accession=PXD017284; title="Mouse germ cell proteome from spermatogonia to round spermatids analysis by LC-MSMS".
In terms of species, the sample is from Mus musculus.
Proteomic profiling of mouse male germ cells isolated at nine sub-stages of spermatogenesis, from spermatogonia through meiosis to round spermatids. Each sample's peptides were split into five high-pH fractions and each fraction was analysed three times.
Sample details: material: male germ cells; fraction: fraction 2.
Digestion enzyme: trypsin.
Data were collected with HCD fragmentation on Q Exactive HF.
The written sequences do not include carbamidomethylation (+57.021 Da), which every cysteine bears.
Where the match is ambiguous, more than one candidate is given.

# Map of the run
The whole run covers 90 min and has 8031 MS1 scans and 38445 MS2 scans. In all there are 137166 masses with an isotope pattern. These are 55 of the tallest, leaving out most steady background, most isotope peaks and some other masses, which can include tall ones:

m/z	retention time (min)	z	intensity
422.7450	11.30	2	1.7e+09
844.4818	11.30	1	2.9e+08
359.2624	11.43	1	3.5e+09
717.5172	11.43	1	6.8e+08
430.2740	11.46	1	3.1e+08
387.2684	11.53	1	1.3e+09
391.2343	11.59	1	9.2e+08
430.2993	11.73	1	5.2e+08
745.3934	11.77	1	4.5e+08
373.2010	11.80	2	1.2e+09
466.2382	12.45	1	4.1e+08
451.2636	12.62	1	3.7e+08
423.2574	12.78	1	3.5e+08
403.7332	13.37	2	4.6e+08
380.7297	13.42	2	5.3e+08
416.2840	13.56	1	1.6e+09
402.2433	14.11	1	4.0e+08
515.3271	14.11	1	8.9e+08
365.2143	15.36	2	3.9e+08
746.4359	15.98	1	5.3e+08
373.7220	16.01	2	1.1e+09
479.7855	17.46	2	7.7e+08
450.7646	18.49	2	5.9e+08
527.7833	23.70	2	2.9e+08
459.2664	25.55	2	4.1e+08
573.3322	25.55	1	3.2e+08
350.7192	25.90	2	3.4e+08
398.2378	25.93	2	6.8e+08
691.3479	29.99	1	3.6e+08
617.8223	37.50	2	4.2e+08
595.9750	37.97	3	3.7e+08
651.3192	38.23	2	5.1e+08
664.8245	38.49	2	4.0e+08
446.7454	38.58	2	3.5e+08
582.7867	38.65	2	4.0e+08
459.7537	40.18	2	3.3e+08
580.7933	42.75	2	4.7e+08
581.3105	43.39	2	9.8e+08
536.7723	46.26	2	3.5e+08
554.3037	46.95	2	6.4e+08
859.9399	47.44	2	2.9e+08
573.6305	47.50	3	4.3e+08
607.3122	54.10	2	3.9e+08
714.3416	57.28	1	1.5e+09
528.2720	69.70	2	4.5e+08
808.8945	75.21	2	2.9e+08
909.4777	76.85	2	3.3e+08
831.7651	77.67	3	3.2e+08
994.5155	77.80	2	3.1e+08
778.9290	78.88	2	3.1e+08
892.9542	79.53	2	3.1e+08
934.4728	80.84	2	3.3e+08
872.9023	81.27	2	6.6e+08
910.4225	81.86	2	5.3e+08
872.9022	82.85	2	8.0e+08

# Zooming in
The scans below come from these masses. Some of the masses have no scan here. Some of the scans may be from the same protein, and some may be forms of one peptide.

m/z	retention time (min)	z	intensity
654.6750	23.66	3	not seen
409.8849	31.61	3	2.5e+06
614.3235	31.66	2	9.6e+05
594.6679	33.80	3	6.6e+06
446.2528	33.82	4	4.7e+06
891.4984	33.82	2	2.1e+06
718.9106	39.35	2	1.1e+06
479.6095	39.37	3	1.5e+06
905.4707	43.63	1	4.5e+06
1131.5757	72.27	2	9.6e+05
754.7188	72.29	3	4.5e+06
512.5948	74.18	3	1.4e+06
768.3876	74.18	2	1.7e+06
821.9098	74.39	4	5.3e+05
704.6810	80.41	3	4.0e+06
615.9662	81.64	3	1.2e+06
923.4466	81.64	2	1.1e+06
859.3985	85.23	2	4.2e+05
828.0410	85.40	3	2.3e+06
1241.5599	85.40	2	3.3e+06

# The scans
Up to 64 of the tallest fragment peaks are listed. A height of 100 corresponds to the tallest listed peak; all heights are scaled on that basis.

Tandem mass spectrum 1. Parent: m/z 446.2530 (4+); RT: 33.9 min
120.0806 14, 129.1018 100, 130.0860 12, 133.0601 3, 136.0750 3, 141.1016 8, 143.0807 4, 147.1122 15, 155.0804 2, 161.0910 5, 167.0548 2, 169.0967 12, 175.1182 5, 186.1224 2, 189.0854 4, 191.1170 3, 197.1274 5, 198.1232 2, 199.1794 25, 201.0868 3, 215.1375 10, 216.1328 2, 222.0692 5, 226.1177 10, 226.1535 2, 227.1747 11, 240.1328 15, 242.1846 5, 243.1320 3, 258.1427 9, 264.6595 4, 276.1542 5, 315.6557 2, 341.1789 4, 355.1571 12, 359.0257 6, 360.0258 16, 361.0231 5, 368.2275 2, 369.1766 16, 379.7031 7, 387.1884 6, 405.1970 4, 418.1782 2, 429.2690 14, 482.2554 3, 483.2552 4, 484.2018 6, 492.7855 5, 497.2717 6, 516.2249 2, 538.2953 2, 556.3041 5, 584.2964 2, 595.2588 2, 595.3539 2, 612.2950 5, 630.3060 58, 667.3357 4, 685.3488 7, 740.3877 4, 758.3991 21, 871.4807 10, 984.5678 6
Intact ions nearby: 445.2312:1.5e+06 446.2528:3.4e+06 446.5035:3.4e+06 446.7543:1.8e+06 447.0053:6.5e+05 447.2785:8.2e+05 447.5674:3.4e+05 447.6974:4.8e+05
Peptide: TSKPAAEILIKPQEEK 99%
Protein: Proliferation marker protein Ki-67 (Mki67, E9PVX6)
Explained peaks:
120.0806 14 (none), 129.1018 100 (y1-H2O), 130.0860 12 (y1-NH3), 133.0601 3 (none), 136.0750 3 (none), 141.1016 8 (none), 143.0807 4 (none), 147.1122 15 (y1), 155.0804 2 (none), 161.0910 5 (a2), 167.0548 2 (none), 169.0967 12 (none), 175.1182 5 (none), 186.1224 2 (none), 189.0854 4 (b2), 191.1170 3 (none), 197.1274 5 (none), 198.1232 2 (none), 199.1794 25 (none), 201.0868 3 (none), 215.1375 10 (none), 216.1328 2 (none), 222.0692 5 (none), 226.1177 10 (none), 226.1535 2 (none), 227.1747 11 (none), 240.1328 15 (internal-PAA), 242.1846 5 (none), 243.1320 3 (none), 258.1427 9 (y2-H2O), 264.6595 4 (none), 276.1542 5 (y2), 315.6557 2 (y5++), 341.1789 4 (none), 355.1571 12 (internal-PQE), 359.0257 6 (none), 360.0258 16 (none), 361.0231 5 (none), 368.2275 2 (internal-KPAA), 369.1766 16 (internal-PAAE), 379.7031 7 (y6++), 387.1884 6 (y3-H2O), 405.1970 4 (y3), 418.1782 2 (none), 429.2690 14 (none), 482.2554 3 (internal-PAAEI), 483.2552 4 (internal-KPQE), 484.2018 6 (internal-PQEE), 492.7855 5 (y8++), 497.2717 6 (none), 516.2249 2 (y4-NH3), 538.2953 2 (b6-H2O), 556.3041 5 (b6), 584.2964 2 (none), 595.2588 2 (none), 595.3539 2 (none), 612.2950 5 (y5-H2O), 630.3060 58 (y5), 667.3357 4 (b7-H2O), 685.3488 7 (b7), 740.3877 4 (y6-H2O), 758.3991 21 (y6), 871.4807 10 (y7), 984.5678 6 (y8)

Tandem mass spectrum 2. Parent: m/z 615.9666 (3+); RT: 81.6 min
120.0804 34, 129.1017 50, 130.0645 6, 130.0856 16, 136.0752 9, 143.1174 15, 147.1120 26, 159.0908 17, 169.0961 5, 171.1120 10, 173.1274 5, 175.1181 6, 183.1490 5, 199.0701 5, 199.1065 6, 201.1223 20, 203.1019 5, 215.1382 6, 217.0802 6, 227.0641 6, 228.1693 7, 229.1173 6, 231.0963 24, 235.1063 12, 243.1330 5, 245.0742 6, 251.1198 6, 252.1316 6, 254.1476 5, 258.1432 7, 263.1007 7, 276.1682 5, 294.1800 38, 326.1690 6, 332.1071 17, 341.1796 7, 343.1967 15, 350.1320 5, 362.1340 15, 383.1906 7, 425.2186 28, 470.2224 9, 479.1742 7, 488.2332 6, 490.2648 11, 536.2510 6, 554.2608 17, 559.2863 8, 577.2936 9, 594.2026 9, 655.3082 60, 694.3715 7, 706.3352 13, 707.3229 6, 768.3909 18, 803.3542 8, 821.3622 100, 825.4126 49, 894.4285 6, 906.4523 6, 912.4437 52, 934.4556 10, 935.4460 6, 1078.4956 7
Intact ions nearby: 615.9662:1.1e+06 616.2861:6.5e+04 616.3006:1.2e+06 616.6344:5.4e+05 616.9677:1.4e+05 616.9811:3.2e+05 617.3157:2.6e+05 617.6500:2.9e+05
Peptide: KVDFSEDLSGLTEMFK 99%
Protein: Proliferation marker protein Ki-67 (Mki67, E9PVX6)
Explained peaks:
120.0804 34 (immonium F), 129.1017 50 (y1-H2O), 130.0645 6 (none), 130.0856 16 (y1-NH3), 136.0752 9 (none), 143.1174 15 (internal-GL-CO), 147.1120 26 (y1), 159.0908 17 (none), 169.0961 5 (none), 171.1120 10 (internal-GL), 173.1274 5 (internal-LS-CO), 175.1181 6 (none), 183.1490 5 (none), 199.0701 5 (internal-SE-H2O), 199.1065 6 (none), 201.1223 20 (internal-LS), 203.1019 5 (internal-TE-CO), 215.1382 6 (internal-LT), 217.0802 6 (internal-SE), 227.0641 6 (internal-ED-H2O), 228.1693 7 (b2), 229.1173 6 (internal-DL), 231.0963 24 (internal-TE), 235.1063 12 (internal-FS), 243.1330 5 (none), 245.0742 6 (internal-ED), 251.1198 6 (none), 252.1316 6 (none), 254.1476 5 (none), 258.1432 7 (internal-LSG), 263.1007 7 (internal-DF), 276.1682 5 (y2-H2O), 294.1800 38 (y2), 326.1690 6 (b3-NH3), 332.1071 17 (internal-SED), 341.1796 7 (none), 343.1967 15 (b3), 350.1320 5 (internal-DFS), 362.1340 15 (internal-TEM), 383.1906 7 (none), 425.2186 28 (y3), 470.2224 9 (none), 479.1742 7 (internal-DFSE), 488.2332 6 (none), 490.2648 11 (b4), 536.2510 6 (y4-H2O), 554.2608 17 (y4), 559.2863 8 (b5-H2O), 577.2936 9 (b5), 594.2026 9 (none), 655.3082 60 (y5), 694.3715 7 (none), 706.3352 13 (b6), 707.3229 6 (none), 768.3909 18 (y6), 803.3542 8 (b7-H2O), 821.3622 100 (b7), 825.4126 49 (y7), 894.4285 6 (y8-H2O), 906.4523 6 (none), 912.4437 52 (y8), 934.4556 10 (none), 935.4460 6 (none), 1078.4956 7 (b10)

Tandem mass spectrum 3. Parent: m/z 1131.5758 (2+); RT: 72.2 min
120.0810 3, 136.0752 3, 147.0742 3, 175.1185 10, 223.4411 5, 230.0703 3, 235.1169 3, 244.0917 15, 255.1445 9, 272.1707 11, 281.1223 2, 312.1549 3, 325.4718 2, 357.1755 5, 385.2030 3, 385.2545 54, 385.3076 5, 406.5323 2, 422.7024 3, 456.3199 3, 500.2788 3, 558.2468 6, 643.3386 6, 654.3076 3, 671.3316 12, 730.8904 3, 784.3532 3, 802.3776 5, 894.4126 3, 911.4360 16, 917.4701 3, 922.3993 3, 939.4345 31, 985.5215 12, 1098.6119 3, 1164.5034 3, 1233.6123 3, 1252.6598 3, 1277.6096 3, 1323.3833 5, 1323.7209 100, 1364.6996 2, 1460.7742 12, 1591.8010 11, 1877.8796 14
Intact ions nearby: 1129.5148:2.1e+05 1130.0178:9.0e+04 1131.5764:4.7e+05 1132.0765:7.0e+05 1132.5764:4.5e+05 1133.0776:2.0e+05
Peptide: NELSGGIMHPQISGEIVDLPR 99%
Protein: Proliferation marker protein Ki-67 (Mki67, E9PVX6)
Explained peaks:
120.0810 3 (none), 136.0752 3 (none), 147.0742 3 (none), 175.1185 10 (y1), 223.4411 5 (none), 230.0703 3 (none), 235.1169 3 (internal-HP), 244.0917 15 (b2), 255.1445 9 (y2-NH3), 272.1707 11 (y2), 281.1223 2 (none), 312.1549 3 (none), 325.4718 2 (none), 357.1755 5 (b3), 385.2030 3 (none), 385.2545 54 (y3), 385.3076 5 (none), 406.5323 2 (none), 422.7024 3 (none), 456.3199 3 (none), 500.2788 3 (y4), 558.2468 6 (b6), 643.3386 6 (a7), 654.3076 3 (b7-NH3), 671.3316 12 (b7), 730.8904 3 (y13++), 784.3532 3 (b8-H2O), 802.3776 5 (b8), 894.4126 3 (none), 911.4360 16 (a9), 917.4701 3 (none), 922.3993 3 (b9-NH3), 939.4345 31 (b9), 985.5215 12 (y9), 1098.6119 3 (y10), 1164.5034 3 (none), 1233.6123 3 (none), 1252.6598 3 (none), 1277.6096 3 (b12), 1323.3833 5 (none), 1323.7209 100 (y12), 1364.6996 2 (none), 1460.7742 12 (y13), 1591.8010 11 (y14), 1877.8796 14 (b18)

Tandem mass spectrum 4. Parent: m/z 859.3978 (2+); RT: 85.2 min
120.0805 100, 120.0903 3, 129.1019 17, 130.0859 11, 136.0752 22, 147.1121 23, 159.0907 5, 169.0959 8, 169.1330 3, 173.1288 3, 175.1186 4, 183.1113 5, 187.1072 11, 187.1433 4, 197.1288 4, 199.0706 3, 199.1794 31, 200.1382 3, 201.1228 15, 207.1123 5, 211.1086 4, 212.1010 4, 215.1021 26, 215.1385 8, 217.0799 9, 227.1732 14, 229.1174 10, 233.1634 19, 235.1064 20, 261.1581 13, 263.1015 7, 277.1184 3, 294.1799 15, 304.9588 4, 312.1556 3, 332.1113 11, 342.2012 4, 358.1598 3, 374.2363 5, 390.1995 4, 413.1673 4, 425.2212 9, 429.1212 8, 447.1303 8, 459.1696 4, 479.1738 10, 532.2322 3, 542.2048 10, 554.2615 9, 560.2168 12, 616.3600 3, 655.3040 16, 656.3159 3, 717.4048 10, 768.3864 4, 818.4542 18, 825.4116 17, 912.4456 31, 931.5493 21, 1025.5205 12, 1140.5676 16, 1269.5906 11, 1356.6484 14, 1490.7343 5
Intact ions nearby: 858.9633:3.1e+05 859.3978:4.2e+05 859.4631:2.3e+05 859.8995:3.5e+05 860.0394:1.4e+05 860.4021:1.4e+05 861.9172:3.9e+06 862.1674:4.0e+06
Relative to scan 2, the neutral mass is about 128.10 Da lighter. Shared peaks include scan 2's y1, y2, y3, y4, y5, y6, y7 and y8. Shifted by that mass: scan 2's b3 to 215.10 (b2 here).
Peptide: VDFSEDLSGLTEMFK 99%
Protein: Proliferation marker protein Ki-67 (Mki67, E9PVX6)
Explained peaks:
120.0805 100 (immonium F), 120.0903 3 (none), 129.1019 17 (y1-H2O), 130.0859 11 (y1-NH3), 136.0752 22 (none), 147.1121 23 (y1), 159.0907 5 (none), 169.0959 8 (none), 169.1330 3 (none), 173.1288 3 (internal-LS-CO), 175.1186 4 (none), 183.1113 5 (internal-LS-H2O), 187.1072 11 (a2), 187.1433 4 (internal-LT-CO), 197.1288 4 (internal-LT-H2O), 199.0706 3 (internal-SE-H2O), 199.1794 31 (none), 200.1382 3 (none), 201.1228 15 (internal-LS), 207.1123 5 (internal-FS-CO), 211.1086 4 (none), 212.1010 4 (none), 215.1021 26 (b2), 215.1385 8 (internal-LT), 217.0799 9 (internal-SE), 227.1732 14 (none), 229.1174 10 (internal-DL), 233.1634 19 (none), 235.1064 20 (internal-FS), 261.1581 13 (none), 263.1015 7 (internal-DF), 277.1184 3 (none), 294.1799 15 (y2), 304.9588 4 (none), 312.1556 3 (none), 332.1113 11 (none), 342.2012 4 (none), 358.1598 3 (internal-EDL), 374.2363 5 (none), 390.1995 4 (none), 413.1673 4 (none), 425.2212 9 (y3), 429.1212 8 (none), 447.1303 8 (none), 459.1696 4 (none), 479.1738 10 (internal-DFSE), 532.2322 3 (none), 542.2048 10 (none), 554.2615 9 (y4), 560.2168 12 (none), 616.3600 3 (none), 655.3040 16 (y5), 656.3159 3 (none), 717.4048 10 (none), 768.3864 4 (y6), 818.4542 18 (none), 825.4116 17 (y7), 912.4456 31 (y8), 931.5493 21 (none), 1025.5205 12 (y9), 1140.5676 16 (y10), 1269.5906 11 (y11), 1356.6484 14 (y12), 1490.7343 5 (none)

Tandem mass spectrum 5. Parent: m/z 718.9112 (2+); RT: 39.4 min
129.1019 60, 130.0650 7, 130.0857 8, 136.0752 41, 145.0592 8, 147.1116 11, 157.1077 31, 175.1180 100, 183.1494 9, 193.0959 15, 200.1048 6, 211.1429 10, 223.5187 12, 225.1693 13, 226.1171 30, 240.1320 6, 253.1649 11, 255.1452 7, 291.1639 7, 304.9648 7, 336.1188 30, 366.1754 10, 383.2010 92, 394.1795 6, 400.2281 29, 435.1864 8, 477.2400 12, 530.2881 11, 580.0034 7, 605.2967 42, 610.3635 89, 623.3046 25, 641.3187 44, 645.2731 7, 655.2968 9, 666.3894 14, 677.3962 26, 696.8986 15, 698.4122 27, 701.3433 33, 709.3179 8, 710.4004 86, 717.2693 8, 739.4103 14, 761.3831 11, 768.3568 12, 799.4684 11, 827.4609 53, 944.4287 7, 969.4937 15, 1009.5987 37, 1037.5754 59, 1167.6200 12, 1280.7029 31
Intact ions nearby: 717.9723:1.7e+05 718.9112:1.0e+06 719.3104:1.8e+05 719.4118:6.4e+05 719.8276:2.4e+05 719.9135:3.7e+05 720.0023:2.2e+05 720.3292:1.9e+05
Peptide: RLVVTEEPIPQR 99%
Protein: Proliferation marker protein Ki-67 (Mki67, E9PVX6)
Explained peaks:
129.1019 60 (none), 130.0650 7 (none), 130.0857 8 (none), 136.0752 41 (none), 145.0592 8 (none), 147.1116 11 (none), 157.1077 31 (y1-H2O), 175.1180 100 (y1), 183.1494 9 (internal-PI-CO), 193.0959 15 (none), 200.1048 6 (none), 211.1429 10 (internal-PI), 223.5187 12 (none), 225.1693 13 (none), 226.1171 30 (internal-PQ), 240.1320 6 (none), 253.1649 11 (b2-NH3), 255.1452 7 (none), 291.1639 7 (none), 304.9648 7 (none), 336.1188 30 (none), 366.1754 10 (none), 383.2010 92 (y3-NH3), 394.1795 6 (none), 400.2281 29 (y3), 435.1864 8 (none), 477.2400 12 (none), 530.2881 11 (none), 580.0034 7 (none), 605.2967 42 (none), 610.3635 89 (y5), 623.3046 25 (none), 641.3187 44 (none), 645.2731 7 (none), 655.2968 9 (none), 666.3894 14 (none), 677.3962 26 (none), 696.8986 15 (none), 698.4122 27 (b6), 701.3433 33 (none), 709.3179 8 (none), 710.4004 86 (parent-NH3++), 717.2693 8 (none), 739.4103 14 (y6), 761.3831 11 (none), 768.3568 12 (none), 799.4684 11 (none), 827.4609 53 (b7), 944.4287 7 (none), 969.4937 15 (y8), 1009.5987 37 (a9), 1037.5754 59 (b9), 1167.6200 12 (y10), 1280.7029 31 (y11)

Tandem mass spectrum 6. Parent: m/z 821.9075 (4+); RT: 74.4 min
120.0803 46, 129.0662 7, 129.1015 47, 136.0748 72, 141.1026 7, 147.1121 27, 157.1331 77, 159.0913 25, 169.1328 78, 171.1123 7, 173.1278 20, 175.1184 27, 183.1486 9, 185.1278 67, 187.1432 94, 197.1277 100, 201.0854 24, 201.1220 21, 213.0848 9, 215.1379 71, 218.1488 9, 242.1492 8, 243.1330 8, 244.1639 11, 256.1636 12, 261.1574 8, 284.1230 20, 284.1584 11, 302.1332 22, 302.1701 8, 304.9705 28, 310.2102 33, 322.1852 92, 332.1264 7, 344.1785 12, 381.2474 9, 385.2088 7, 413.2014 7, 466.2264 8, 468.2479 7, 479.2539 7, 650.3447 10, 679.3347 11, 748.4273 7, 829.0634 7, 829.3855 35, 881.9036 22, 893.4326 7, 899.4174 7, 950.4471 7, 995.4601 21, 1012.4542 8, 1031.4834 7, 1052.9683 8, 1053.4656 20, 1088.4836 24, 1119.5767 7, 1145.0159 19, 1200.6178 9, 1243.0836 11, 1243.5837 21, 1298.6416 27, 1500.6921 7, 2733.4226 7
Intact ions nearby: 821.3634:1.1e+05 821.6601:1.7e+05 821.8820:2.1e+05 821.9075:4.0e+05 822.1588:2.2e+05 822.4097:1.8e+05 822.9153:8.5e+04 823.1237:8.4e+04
Peptide: AIAETLSIPVIAN[+0.9840]GGSHDHIQQHVDIEDFR selected as M+1 90%
Protein: tRNA-dihydrouridine(20) synthase [NAD(P)+]-like (Dus2, Q9D7B1)
Explained peaks:
120.0803 46 (immonium F), 129.0662 7 (none), 129.1015 47 (none), 136.0748 72 (none), 141.1026 7 (none), 147.1121 27 (none), 157.1331 77 (a2), 159.0913 25 (none), 169.1328 78 (none), 171.1123 7 (none), 173.1278 20 (none), 175.1184 27 (y1), 183.1486 9 (none), 185.1278 67 (b2), 187.1432 94 (none), 197.1277 100 (none), 201.0854 24 (none), 201.1220 21 (none), 213.0848 9 (none), 215.1379 71 (none), 218.1488 9 (none), 242.1492 8 (none), 243.1330 8 (none), 244.1639 11 (none), 256.1636 12 (b3), 261.1574 8 (none), 284.1230 20 (internal-AET-H2O), 284.1584 11 (internal-TLS-H2O), 302.1332 22 (internal-AET), 302.1701 8 (internal-TLS), 304.9705 28 (none), 310.2102 33 (internal-IPV), 322.1852 92 (y2), 332.1264 7 (none), 344.1785 12 (internal-ETL), 381.2474 9 (internal-PVIA), 385.2088 7 (b4), 413.2014 7 (none), 466.2264 8 (none), 468.2479 7 (b5-H2O), 479.2539 7 (none), 650.3447 10 (none), 679.3347 11 (y5), 748.4273 7 (none), 829.0634 7 (y22+++), 829.3855 35 (none), 881.9036 22 (none), 893.4326 7 (y7), 899.4174 7 (none), 950.4471 7 (none), 995.4601 21 (y17++), 1012.4542 8 (none), 1031.4834 7 (none), 1052.9683 8 (y18++), 1053.4656 20 (y18++ iso1), 1088.4836 24 (y19++), 1119.5767 7 (none), 1145.0159 19 (y20++), 1200.6178 9 (none), 1243.0836 11 (y22++), 1243.5837 21 (y22++ iso1), 1298.6416 27 (none), 1500.6921 7 (none), 2733.4226 7 (none)

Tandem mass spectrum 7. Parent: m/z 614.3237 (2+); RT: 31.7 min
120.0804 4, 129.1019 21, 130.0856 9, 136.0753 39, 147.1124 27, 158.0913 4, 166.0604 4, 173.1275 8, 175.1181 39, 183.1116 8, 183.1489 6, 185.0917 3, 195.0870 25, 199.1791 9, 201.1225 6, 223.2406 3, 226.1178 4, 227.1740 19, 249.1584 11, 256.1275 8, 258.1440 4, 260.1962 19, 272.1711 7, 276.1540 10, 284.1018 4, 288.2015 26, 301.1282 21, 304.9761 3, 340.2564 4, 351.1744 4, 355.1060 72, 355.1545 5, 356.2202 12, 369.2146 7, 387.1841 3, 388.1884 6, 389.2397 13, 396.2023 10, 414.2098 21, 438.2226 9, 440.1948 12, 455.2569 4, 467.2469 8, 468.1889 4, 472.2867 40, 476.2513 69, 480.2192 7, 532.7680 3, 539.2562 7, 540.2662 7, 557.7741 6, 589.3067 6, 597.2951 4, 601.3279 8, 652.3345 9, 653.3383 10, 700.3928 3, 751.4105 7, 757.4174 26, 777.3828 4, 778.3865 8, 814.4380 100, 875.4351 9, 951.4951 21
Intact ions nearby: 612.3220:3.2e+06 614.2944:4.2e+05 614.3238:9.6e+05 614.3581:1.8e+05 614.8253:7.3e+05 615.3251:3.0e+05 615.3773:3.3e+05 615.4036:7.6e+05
Peptide: IYHGGVEPSLR 99%
Protein: TBC1 domain family member 25 (Tbc1d25, A1A5B6)
Explained peaks:
120.0804 4 (none), 129.1019 21 (none), 130.0856 9 (none), 136.0753 39 (immonium Y), 147.1124 27 (none), 158.0913 4 (y1-NH3), 166.0604 4 (none), 173.1275 8 (internal-SL-CO), 175.1181 39 (y1), 183.1116 8 (internal-SL-H2O), 183.1489 6 (none), 185.0917 3 (internal-PS), 195.0870 25 (internal-HG), 199.1791 9 (none), 201.1225 6 (internal-SL), 223.2406 3 (none), 226.1178 4 (none), 227.1740 19 (none), 249.1584 11 (a2), 256.1275 8 (none), 258.1440 4 (none), 260.1962 19 (none), 272.1711 7 (none), 276.1540 10 (none), 284.1018 4 (none), 288.2015 26 (y2), 301.1282 21 (internal-YH), 304.9761 3 (none), 340.2564 4 (none), 351.1744 4 (internal-HGGV), 355.1060 72 (none), 355.1545 5 (none), 356.2202 12 (none), 369.2146 7 (none), 387.1841 3 (none), 388.1884 6 (none), 389.2397 13 (none), 396.2023 10 (b3-H2O), 414.2098 21 (b3), 438.2226 9 (none), 440.1948 12 (none), 455.2569 4 (y4-NH3), 467.2469 8 (y9-H2O++), 468.1889 4 (none), 472.2867 40 (y4), 476.2513 69 (y9++), 480.2192 7 (none), 532.7680 3 (none), 539.2562 7 (none), 540.2662 7 (none), 557.7741 6 (none), 589.3067 6 (none), 597.2951 4 (none), 601.3279 8 (y5), 652.3345 9 (none), 653.3383 10 (none), 700.3928 3 (y6), 751.4105 7 (none), 757.4174 26 (y7), 777.3828 4 (none), 778.3865 8 (none), 814.4380 100 (y8), 875.4351 9 (none), 951.4951 21 (y9)

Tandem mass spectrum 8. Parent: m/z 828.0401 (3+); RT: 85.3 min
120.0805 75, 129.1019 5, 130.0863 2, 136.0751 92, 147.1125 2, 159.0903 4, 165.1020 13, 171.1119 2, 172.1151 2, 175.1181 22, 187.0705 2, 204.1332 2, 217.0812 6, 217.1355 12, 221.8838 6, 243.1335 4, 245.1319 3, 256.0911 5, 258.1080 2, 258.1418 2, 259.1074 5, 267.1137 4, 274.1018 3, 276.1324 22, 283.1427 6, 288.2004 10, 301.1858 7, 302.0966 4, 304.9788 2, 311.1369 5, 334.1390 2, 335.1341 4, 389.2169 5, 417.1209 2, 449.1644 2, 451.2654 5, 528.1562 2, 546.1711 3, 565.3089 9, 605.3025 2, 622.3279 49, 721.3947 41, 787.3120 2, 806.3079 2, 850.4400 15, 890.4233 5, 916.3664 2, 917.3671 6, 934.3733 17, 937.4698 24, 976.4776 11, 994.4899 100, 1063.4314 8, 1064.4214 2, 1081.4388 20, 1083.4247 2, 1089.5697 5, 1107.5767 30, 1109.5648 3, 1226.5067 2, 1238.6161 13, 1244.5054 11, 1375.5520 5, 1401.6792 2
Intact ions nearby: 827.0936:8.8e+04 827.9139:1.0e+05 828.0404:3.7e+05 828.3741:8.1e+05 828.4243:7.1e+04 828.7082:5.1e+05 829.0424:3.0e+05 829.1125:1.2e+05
Peptide: FQLEDDGEFYMIGSEVGNYLR 99%
Protein: SWI/SNF-related matrix-associated actin-dependent regulator of chromatin subfamily B member 1 (Smarcb1, Q9Z0H3)
Explained peaks:
120.0805 75 (immonium F), 129.1019 5 (none), 130.0863 2 (none), 136.0751 92 (immonium Y), 147.1125 2 (none), 159.0903 4 (none), 165.1020 13 (none), 171.1119 2 (internal-IG), 172.1151 2 (none), 175.1181 22 (y1), 187.0705 2 (internal-GE), 204.1332 2 (none), 217.0812 6 (internal-SE), 217.1355 12 (internal-MI-CO), 221.8838 6 (none), 243.1335 4 (internal-LE), 245.1319 3 (internal-MI), 256.0911 5 (internal-GSE-H2O), 258.1080 2 (none), 258.1418 2 (internal-IGS), 259.1074 5 (b2-NH3), 267.1137 4 (none), 274.1018 3 (internal-GSE), 276.1324 22 (b2), 283.1427 6 (internal-FY-CO), 288.2004 10 (y2), 301.1858 7 (none), 302.0966 4 (internal-DGE), 304.9788 2 (none), 311.1369 5 (internal-FY), 334.1390 2 (internal-GEF), 335.1341 4 (internal-GNY), 389.2169 5 (b3), 417.1209 2 (internal-EDDG), 449.1644 2 (internal-DGEF), 451.2654 5 (y3), 528.1562 2 (none), 546.1711 3 (none), 565.3089 9 (y4), 605.3025 2 (y5-NH3), 622.3279 49 (y5), 721.3947 41 (y6), 787.3120 2 (none), 806.3079 2 (none), 850.4400 15 (y7), 890.4233 5 (none), 916.3664 2 (b8-H2O), 917.3671 6 (none), 934.3733 17 (b8), 937.4698 24 (y8), 976.4776 11 (y9-H2O), 994.4899 100 (y9), 1063.4314 8 (b9-H2O), 1064.4214 2 (b9-NH3), 1081.4388 20 (b9), 1083.4247 2 (none), 1089.5697 5 (y10-H2O), 1107.5767 30 (y10), 1109.5648 3 (none), 1226.5067 2 (b10-H2O), 1238.6161 13 (y11), 1244.5054 11 (b10), 1375.5520 5 (b11), 1401.6792 2 (y12)

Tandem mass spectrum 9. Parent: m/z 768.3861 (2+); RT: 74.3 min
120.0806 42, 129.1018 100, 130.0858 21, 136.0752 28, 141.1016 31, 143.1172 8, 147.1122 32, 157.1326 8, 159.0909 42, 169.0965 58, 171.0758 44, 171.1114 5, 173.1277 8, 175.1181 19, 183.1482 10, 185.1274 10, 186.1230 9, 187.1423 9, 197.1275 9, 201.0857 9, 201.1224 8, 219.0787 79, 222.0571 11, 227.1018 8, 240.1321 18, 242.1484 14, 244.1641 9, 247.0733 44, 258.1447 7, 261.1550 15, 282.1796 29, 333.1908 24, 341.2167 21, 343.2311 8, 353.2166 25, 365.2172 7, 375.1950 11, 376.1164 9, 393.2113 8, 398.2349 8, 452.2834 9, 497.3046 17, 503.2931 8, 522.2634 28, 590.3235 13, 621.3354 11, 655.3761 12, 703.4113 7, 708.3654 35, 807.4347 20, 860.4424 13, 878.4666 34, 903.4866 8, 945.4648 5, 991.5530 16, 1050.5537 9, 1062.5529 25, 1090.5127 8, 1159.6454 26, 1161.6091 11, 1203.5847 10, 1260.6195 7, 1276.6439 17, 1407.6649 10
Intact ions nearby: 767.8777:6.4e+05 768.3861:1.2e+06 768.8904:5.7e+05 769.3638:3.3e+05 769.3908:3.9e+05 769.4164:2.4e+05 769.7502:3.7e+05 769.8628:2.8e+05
Peptide: KMDVTEEISGLWK 99%
Protein: Proliferation marker protein Ki-67 (Mki67, E9PVX6)
Explained peaks:
120.0806 42 (none), 129.1018 100 (y1-H2O), 130.0858 21 (y1-NH3), 136.0752 28 (none), 141.1016 31 (none), 143.1172 8 (none), 147.1122 32 (y1), 157.1326 8 (none), 159.0909 42 (immonium W), 169.0965 58 (none), 171.0758 44 (none), 171.1114 5 (none), 173.1277 8 (none), 175.1181 19 (none), 183.1482 10 (none), 185.1274 10 (none), 186.1230 9 (none), 187.1423 9 (none), 197.1275 9 (none), 201.0857 9 (none), 201.1224 8 (none), 219.0787 79 (none), 222.0571 11 (none), 227.1018 8 (none), 240.1321 18 (none), 242.1484 14 (none), 244.1641 9 (none), 247.0733 44 (none), 258.1447 7 (none), 261.1550 15 (none), 282.1796 29 (none), 333.1908 24 (y2), 341.2167 21 (none), 343.2311 8 (none), 353.2166 25 (none), 365.2172 7 (none), 375.1950 11 (none), 376.1164 9 (none), 393.2113 8 (none), 398.2349 8 (none), 452.2834 9 (none), 497.3046 17 (none), 503.2931 8 (y4), 522.2634 28 (none), 590.3235 13 (y5), 621.3354 11 (none), 655.3761 12 (none), 703.4113 7 (y6), 708.3654 35 (none), 807.4347 20 (none), 860.4424 13 (none), 878.4666 34 (none), 903.4866 8 (none), 945.4648 5 (none), 991.5530 16 (none), 1050.5537 9 (none), 1062.5529 25 (y9), 1090.5127 8 (b10), 1159.6454 26 (none), 1161.6091 11 (y10), 1203.5847 10 (b11), 1260.6195 7 (none), 1276.6439 17 (y11), 1407.6649 10 (y12)

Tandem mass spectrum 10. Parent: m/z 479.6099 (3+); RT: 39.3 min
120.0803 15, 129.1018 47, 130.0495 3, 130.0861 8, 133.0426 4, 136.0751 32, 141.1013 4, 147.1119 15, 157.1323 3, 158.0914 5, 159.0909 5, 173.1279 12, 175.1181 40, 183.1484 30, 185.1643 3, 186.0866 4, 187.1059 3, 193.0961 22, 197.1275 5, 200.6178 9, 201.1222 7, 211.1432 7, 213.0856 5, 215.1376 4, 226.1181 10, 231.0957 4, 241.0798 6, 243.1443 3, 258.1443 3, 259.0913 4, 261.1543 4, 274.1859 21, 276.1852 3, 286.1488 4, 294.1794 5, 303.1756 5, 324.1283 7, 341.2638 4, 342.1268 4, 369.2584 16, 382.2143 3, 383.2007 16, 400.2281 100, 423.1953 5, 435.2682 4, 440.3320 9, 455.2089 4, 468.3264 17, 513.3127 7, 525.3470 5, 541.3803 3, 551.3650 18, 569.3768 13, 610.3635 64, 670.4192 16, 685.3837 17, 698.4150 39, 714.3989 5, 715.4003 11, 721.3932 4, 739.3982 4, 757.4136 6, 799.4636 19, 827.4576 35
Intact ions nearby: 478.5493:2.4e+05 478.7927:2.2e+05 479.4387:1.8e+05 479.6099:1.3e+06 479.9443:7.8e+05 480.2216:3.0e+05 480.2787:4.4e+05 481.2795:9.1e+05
Same neutral mass as scan 5, at another charge and at about the same time. Recurring here: scan 5's b6, b7, y1, y3, y5 and y6.
Peptide: RLVVTEEPIPQR 99%
Protein: Proliferation marker protein Ki-67 (Mki67, E9PVX6)
Explained peaks:
120.0803 15 (none), 129.1018 47 (none), 130.0495 3 (none), 130.0861 8 (none), 133.0426 4 (none), 136.0751 32 (none), 141.1013 4 (none), 147.1119 15 (none), 157.1323 3 (none), 158.0914 5 (y1-NH3), 159.0909 5 (none), 173.1279 12 (internal-VT-CO), 175.1181 40 (y1), 183.1484 30 (internal-PI-CO), 185.1643 3 (none), 186.0866 4 (none), 187.1059 3 (none), 193.0961 22 (none), 197.1275 5 (none), 200.6178 9 (y3++), 201.1222 7 (internal-VT), 211.1432 7 (internal-PI), 213.0856 5 (internal-TE-H2O), 215.1376 4 (none), 226.1181 10 (internal-PQ), 231.0957 4 (internal-TE), 241.0798 6 (internal-EE-H2O), 243.1443 3 (none), 258.1443 3 (none), 259.0913 4 (internal-EE), 261.1543 4 (none), 274.1859 21 (none), 276.1852 3 (b5-H2O++), 286.1488 4 (y2-NH3), 294.1794 5 (none), 303.1756 5 (y2), 324.1283 7 (none), 341.2638 4 (a3), 342.1268 4 (none), 369.2584 16 (b3), 382.2143 3 (y3-H2O), 383.2007 16 (y3-NH3), 400.2281 100 (y3), 423.1953 5 (none), 435.2682 4 (none), 440.3320 9 (a4), 455.2089 4 (none), 468.3264 17 (b4), 513.3127 7 (y4), 525.3470 5 (none), 541.3803 3 (a5), 551.3650 18 (b5-H2O), 569.3768 13 (b5), 610.3635 64 (y5), 670.4192 16 (a6), 685.3837 17 (none), 698.4150 39 (b6), 714.3989 5 (none), 715.4003 11 (none), 721.3932 4 (y6-H2O), 739.3982 4 (y6), 757.4136 6 (none), 799.4636 19 (a7), 827.4576 35 (b7)

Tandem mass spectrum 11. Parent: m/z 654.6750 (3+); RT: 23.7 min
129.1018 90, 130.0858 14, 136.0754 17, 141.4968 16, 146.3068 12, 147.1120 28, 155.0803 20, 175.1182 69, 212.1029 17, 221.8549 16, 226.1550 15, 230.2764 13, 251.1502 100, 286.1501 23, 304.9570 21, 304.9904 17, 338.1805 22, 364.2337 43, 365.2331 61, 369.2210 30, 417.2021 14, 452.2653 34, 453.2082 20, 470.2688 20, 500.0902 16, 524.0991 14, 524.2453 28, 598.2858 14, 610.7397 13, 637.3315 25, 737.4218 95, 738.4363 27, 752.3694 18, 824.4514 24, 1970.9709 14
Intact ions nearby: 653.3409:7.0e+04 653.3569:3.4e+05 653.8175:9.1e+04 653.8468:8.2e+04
Peptide: ERPQSPGKQESPGITPPR selected as M+1 90%
Protein: Proliferation marker protein Ki-67 (Mki67, E9PVX6)
Explained peaks:
129.1018 90 (none), 130.0858 14 (none), 136.0754 17 (none), 141.4968 16 (none), 146.3068 12 (none), 147.1120 28 (none), 155.0803 20 (none), 175.1182 69 (y1), 212.1029 17 (none), 221.8549 16 (none), 226.1550 15 (none), 230.2764 13 (none), 251.1502 100 (none), 286.1501 23 (b2), 304.9570 21 (none), 304.9904 17 (none), 338.1805 22 (none), 364.2337 43 (none), 365.2331 61 (none), 369.2210 30 (y3), 417.2021 14 (none), 452.2653 34 (y4-H2O), 453.2082 20 (none), 470.2688 20 (y4), 500.0902 16 (none), 524.0991 14 (none), 524.2453 28 (none), 598.2858 14 (b5), 610.7397 13 (none), 637.3315 25 (none), 737.4218 95 (y7), 738.4363 27 (none), 752.3694 18 (b7), 824.4514 24 (y8), 1970.9709 14 (none)

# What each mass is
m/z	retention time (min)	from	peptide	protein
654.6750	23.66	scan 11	ERPQSPGKQESPGITPPR selected as M+1	Mki67
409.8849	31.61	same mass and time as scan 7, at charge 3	IYHGGVEPSLR	Tbc1d25
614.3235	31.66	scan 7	IYHGGVEPSLR	Tbc1d25
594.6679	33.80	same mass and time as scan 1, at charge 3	TSKPAAEILIKPQEEK	Mki67
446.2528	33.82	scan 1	TSKPAAEILIKPQEEK	Mki67
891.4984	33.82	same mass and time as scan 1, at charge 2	TSKPAAEILIKPQEEK	Mki67
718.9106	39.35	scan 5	RLVVTEEPIPQR	Mki67
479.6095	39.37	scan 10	RLVVTEEPIPQR	Mki67
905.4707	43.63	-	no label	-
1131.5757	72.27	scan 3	NELSGGIMHPQISGEIVDLPR	Mki67
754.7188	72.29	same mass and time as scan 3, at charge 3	NELSGGIMHPQISGEIVDLPR	Mki67
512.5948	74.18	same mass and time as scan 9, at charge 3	KMDVTEEISGLWK	Mki67
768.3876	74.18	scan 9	KMDVTEEISGLWK	Mki67
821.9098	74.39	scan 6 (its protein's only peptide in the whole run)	AIAETLSIPVIAN[+0.9840]GGSHDHIQQHVDIEDFR selected as M+1	Dus2 (rests on one peptide)
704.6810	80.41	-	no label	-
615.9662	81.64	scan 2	KVDFSEDLSGLTEMFK	Mki67
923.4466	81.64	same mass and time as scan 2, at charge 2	KVDFSEDLSGLTEMFK	Mki67
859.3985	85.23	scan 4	VDFSEDLSGLTEMFK	Mki67
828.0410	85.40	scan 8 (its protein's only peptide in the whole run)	FQLEDDGEFYMIGSEVGNYLR	Smarcb1 (rests on one peptide)
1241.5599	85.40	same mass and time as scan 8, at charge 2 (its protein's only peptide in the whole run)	FQLEDDGEFYMIGSEVGNYLR	Smarcb1 (rests on one peptide)

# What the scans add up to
- Scans 1, 2, 3, 4, 5, 9, 10 and 11: 7 peptides of Proliferation marker protein Ki-67 (Mki67, E9PVX6). These scans cover residues 513-530, 685-700, 1609-1621, 2452-2472, 2563-2574 and 3107-3122 of its 3177 residues.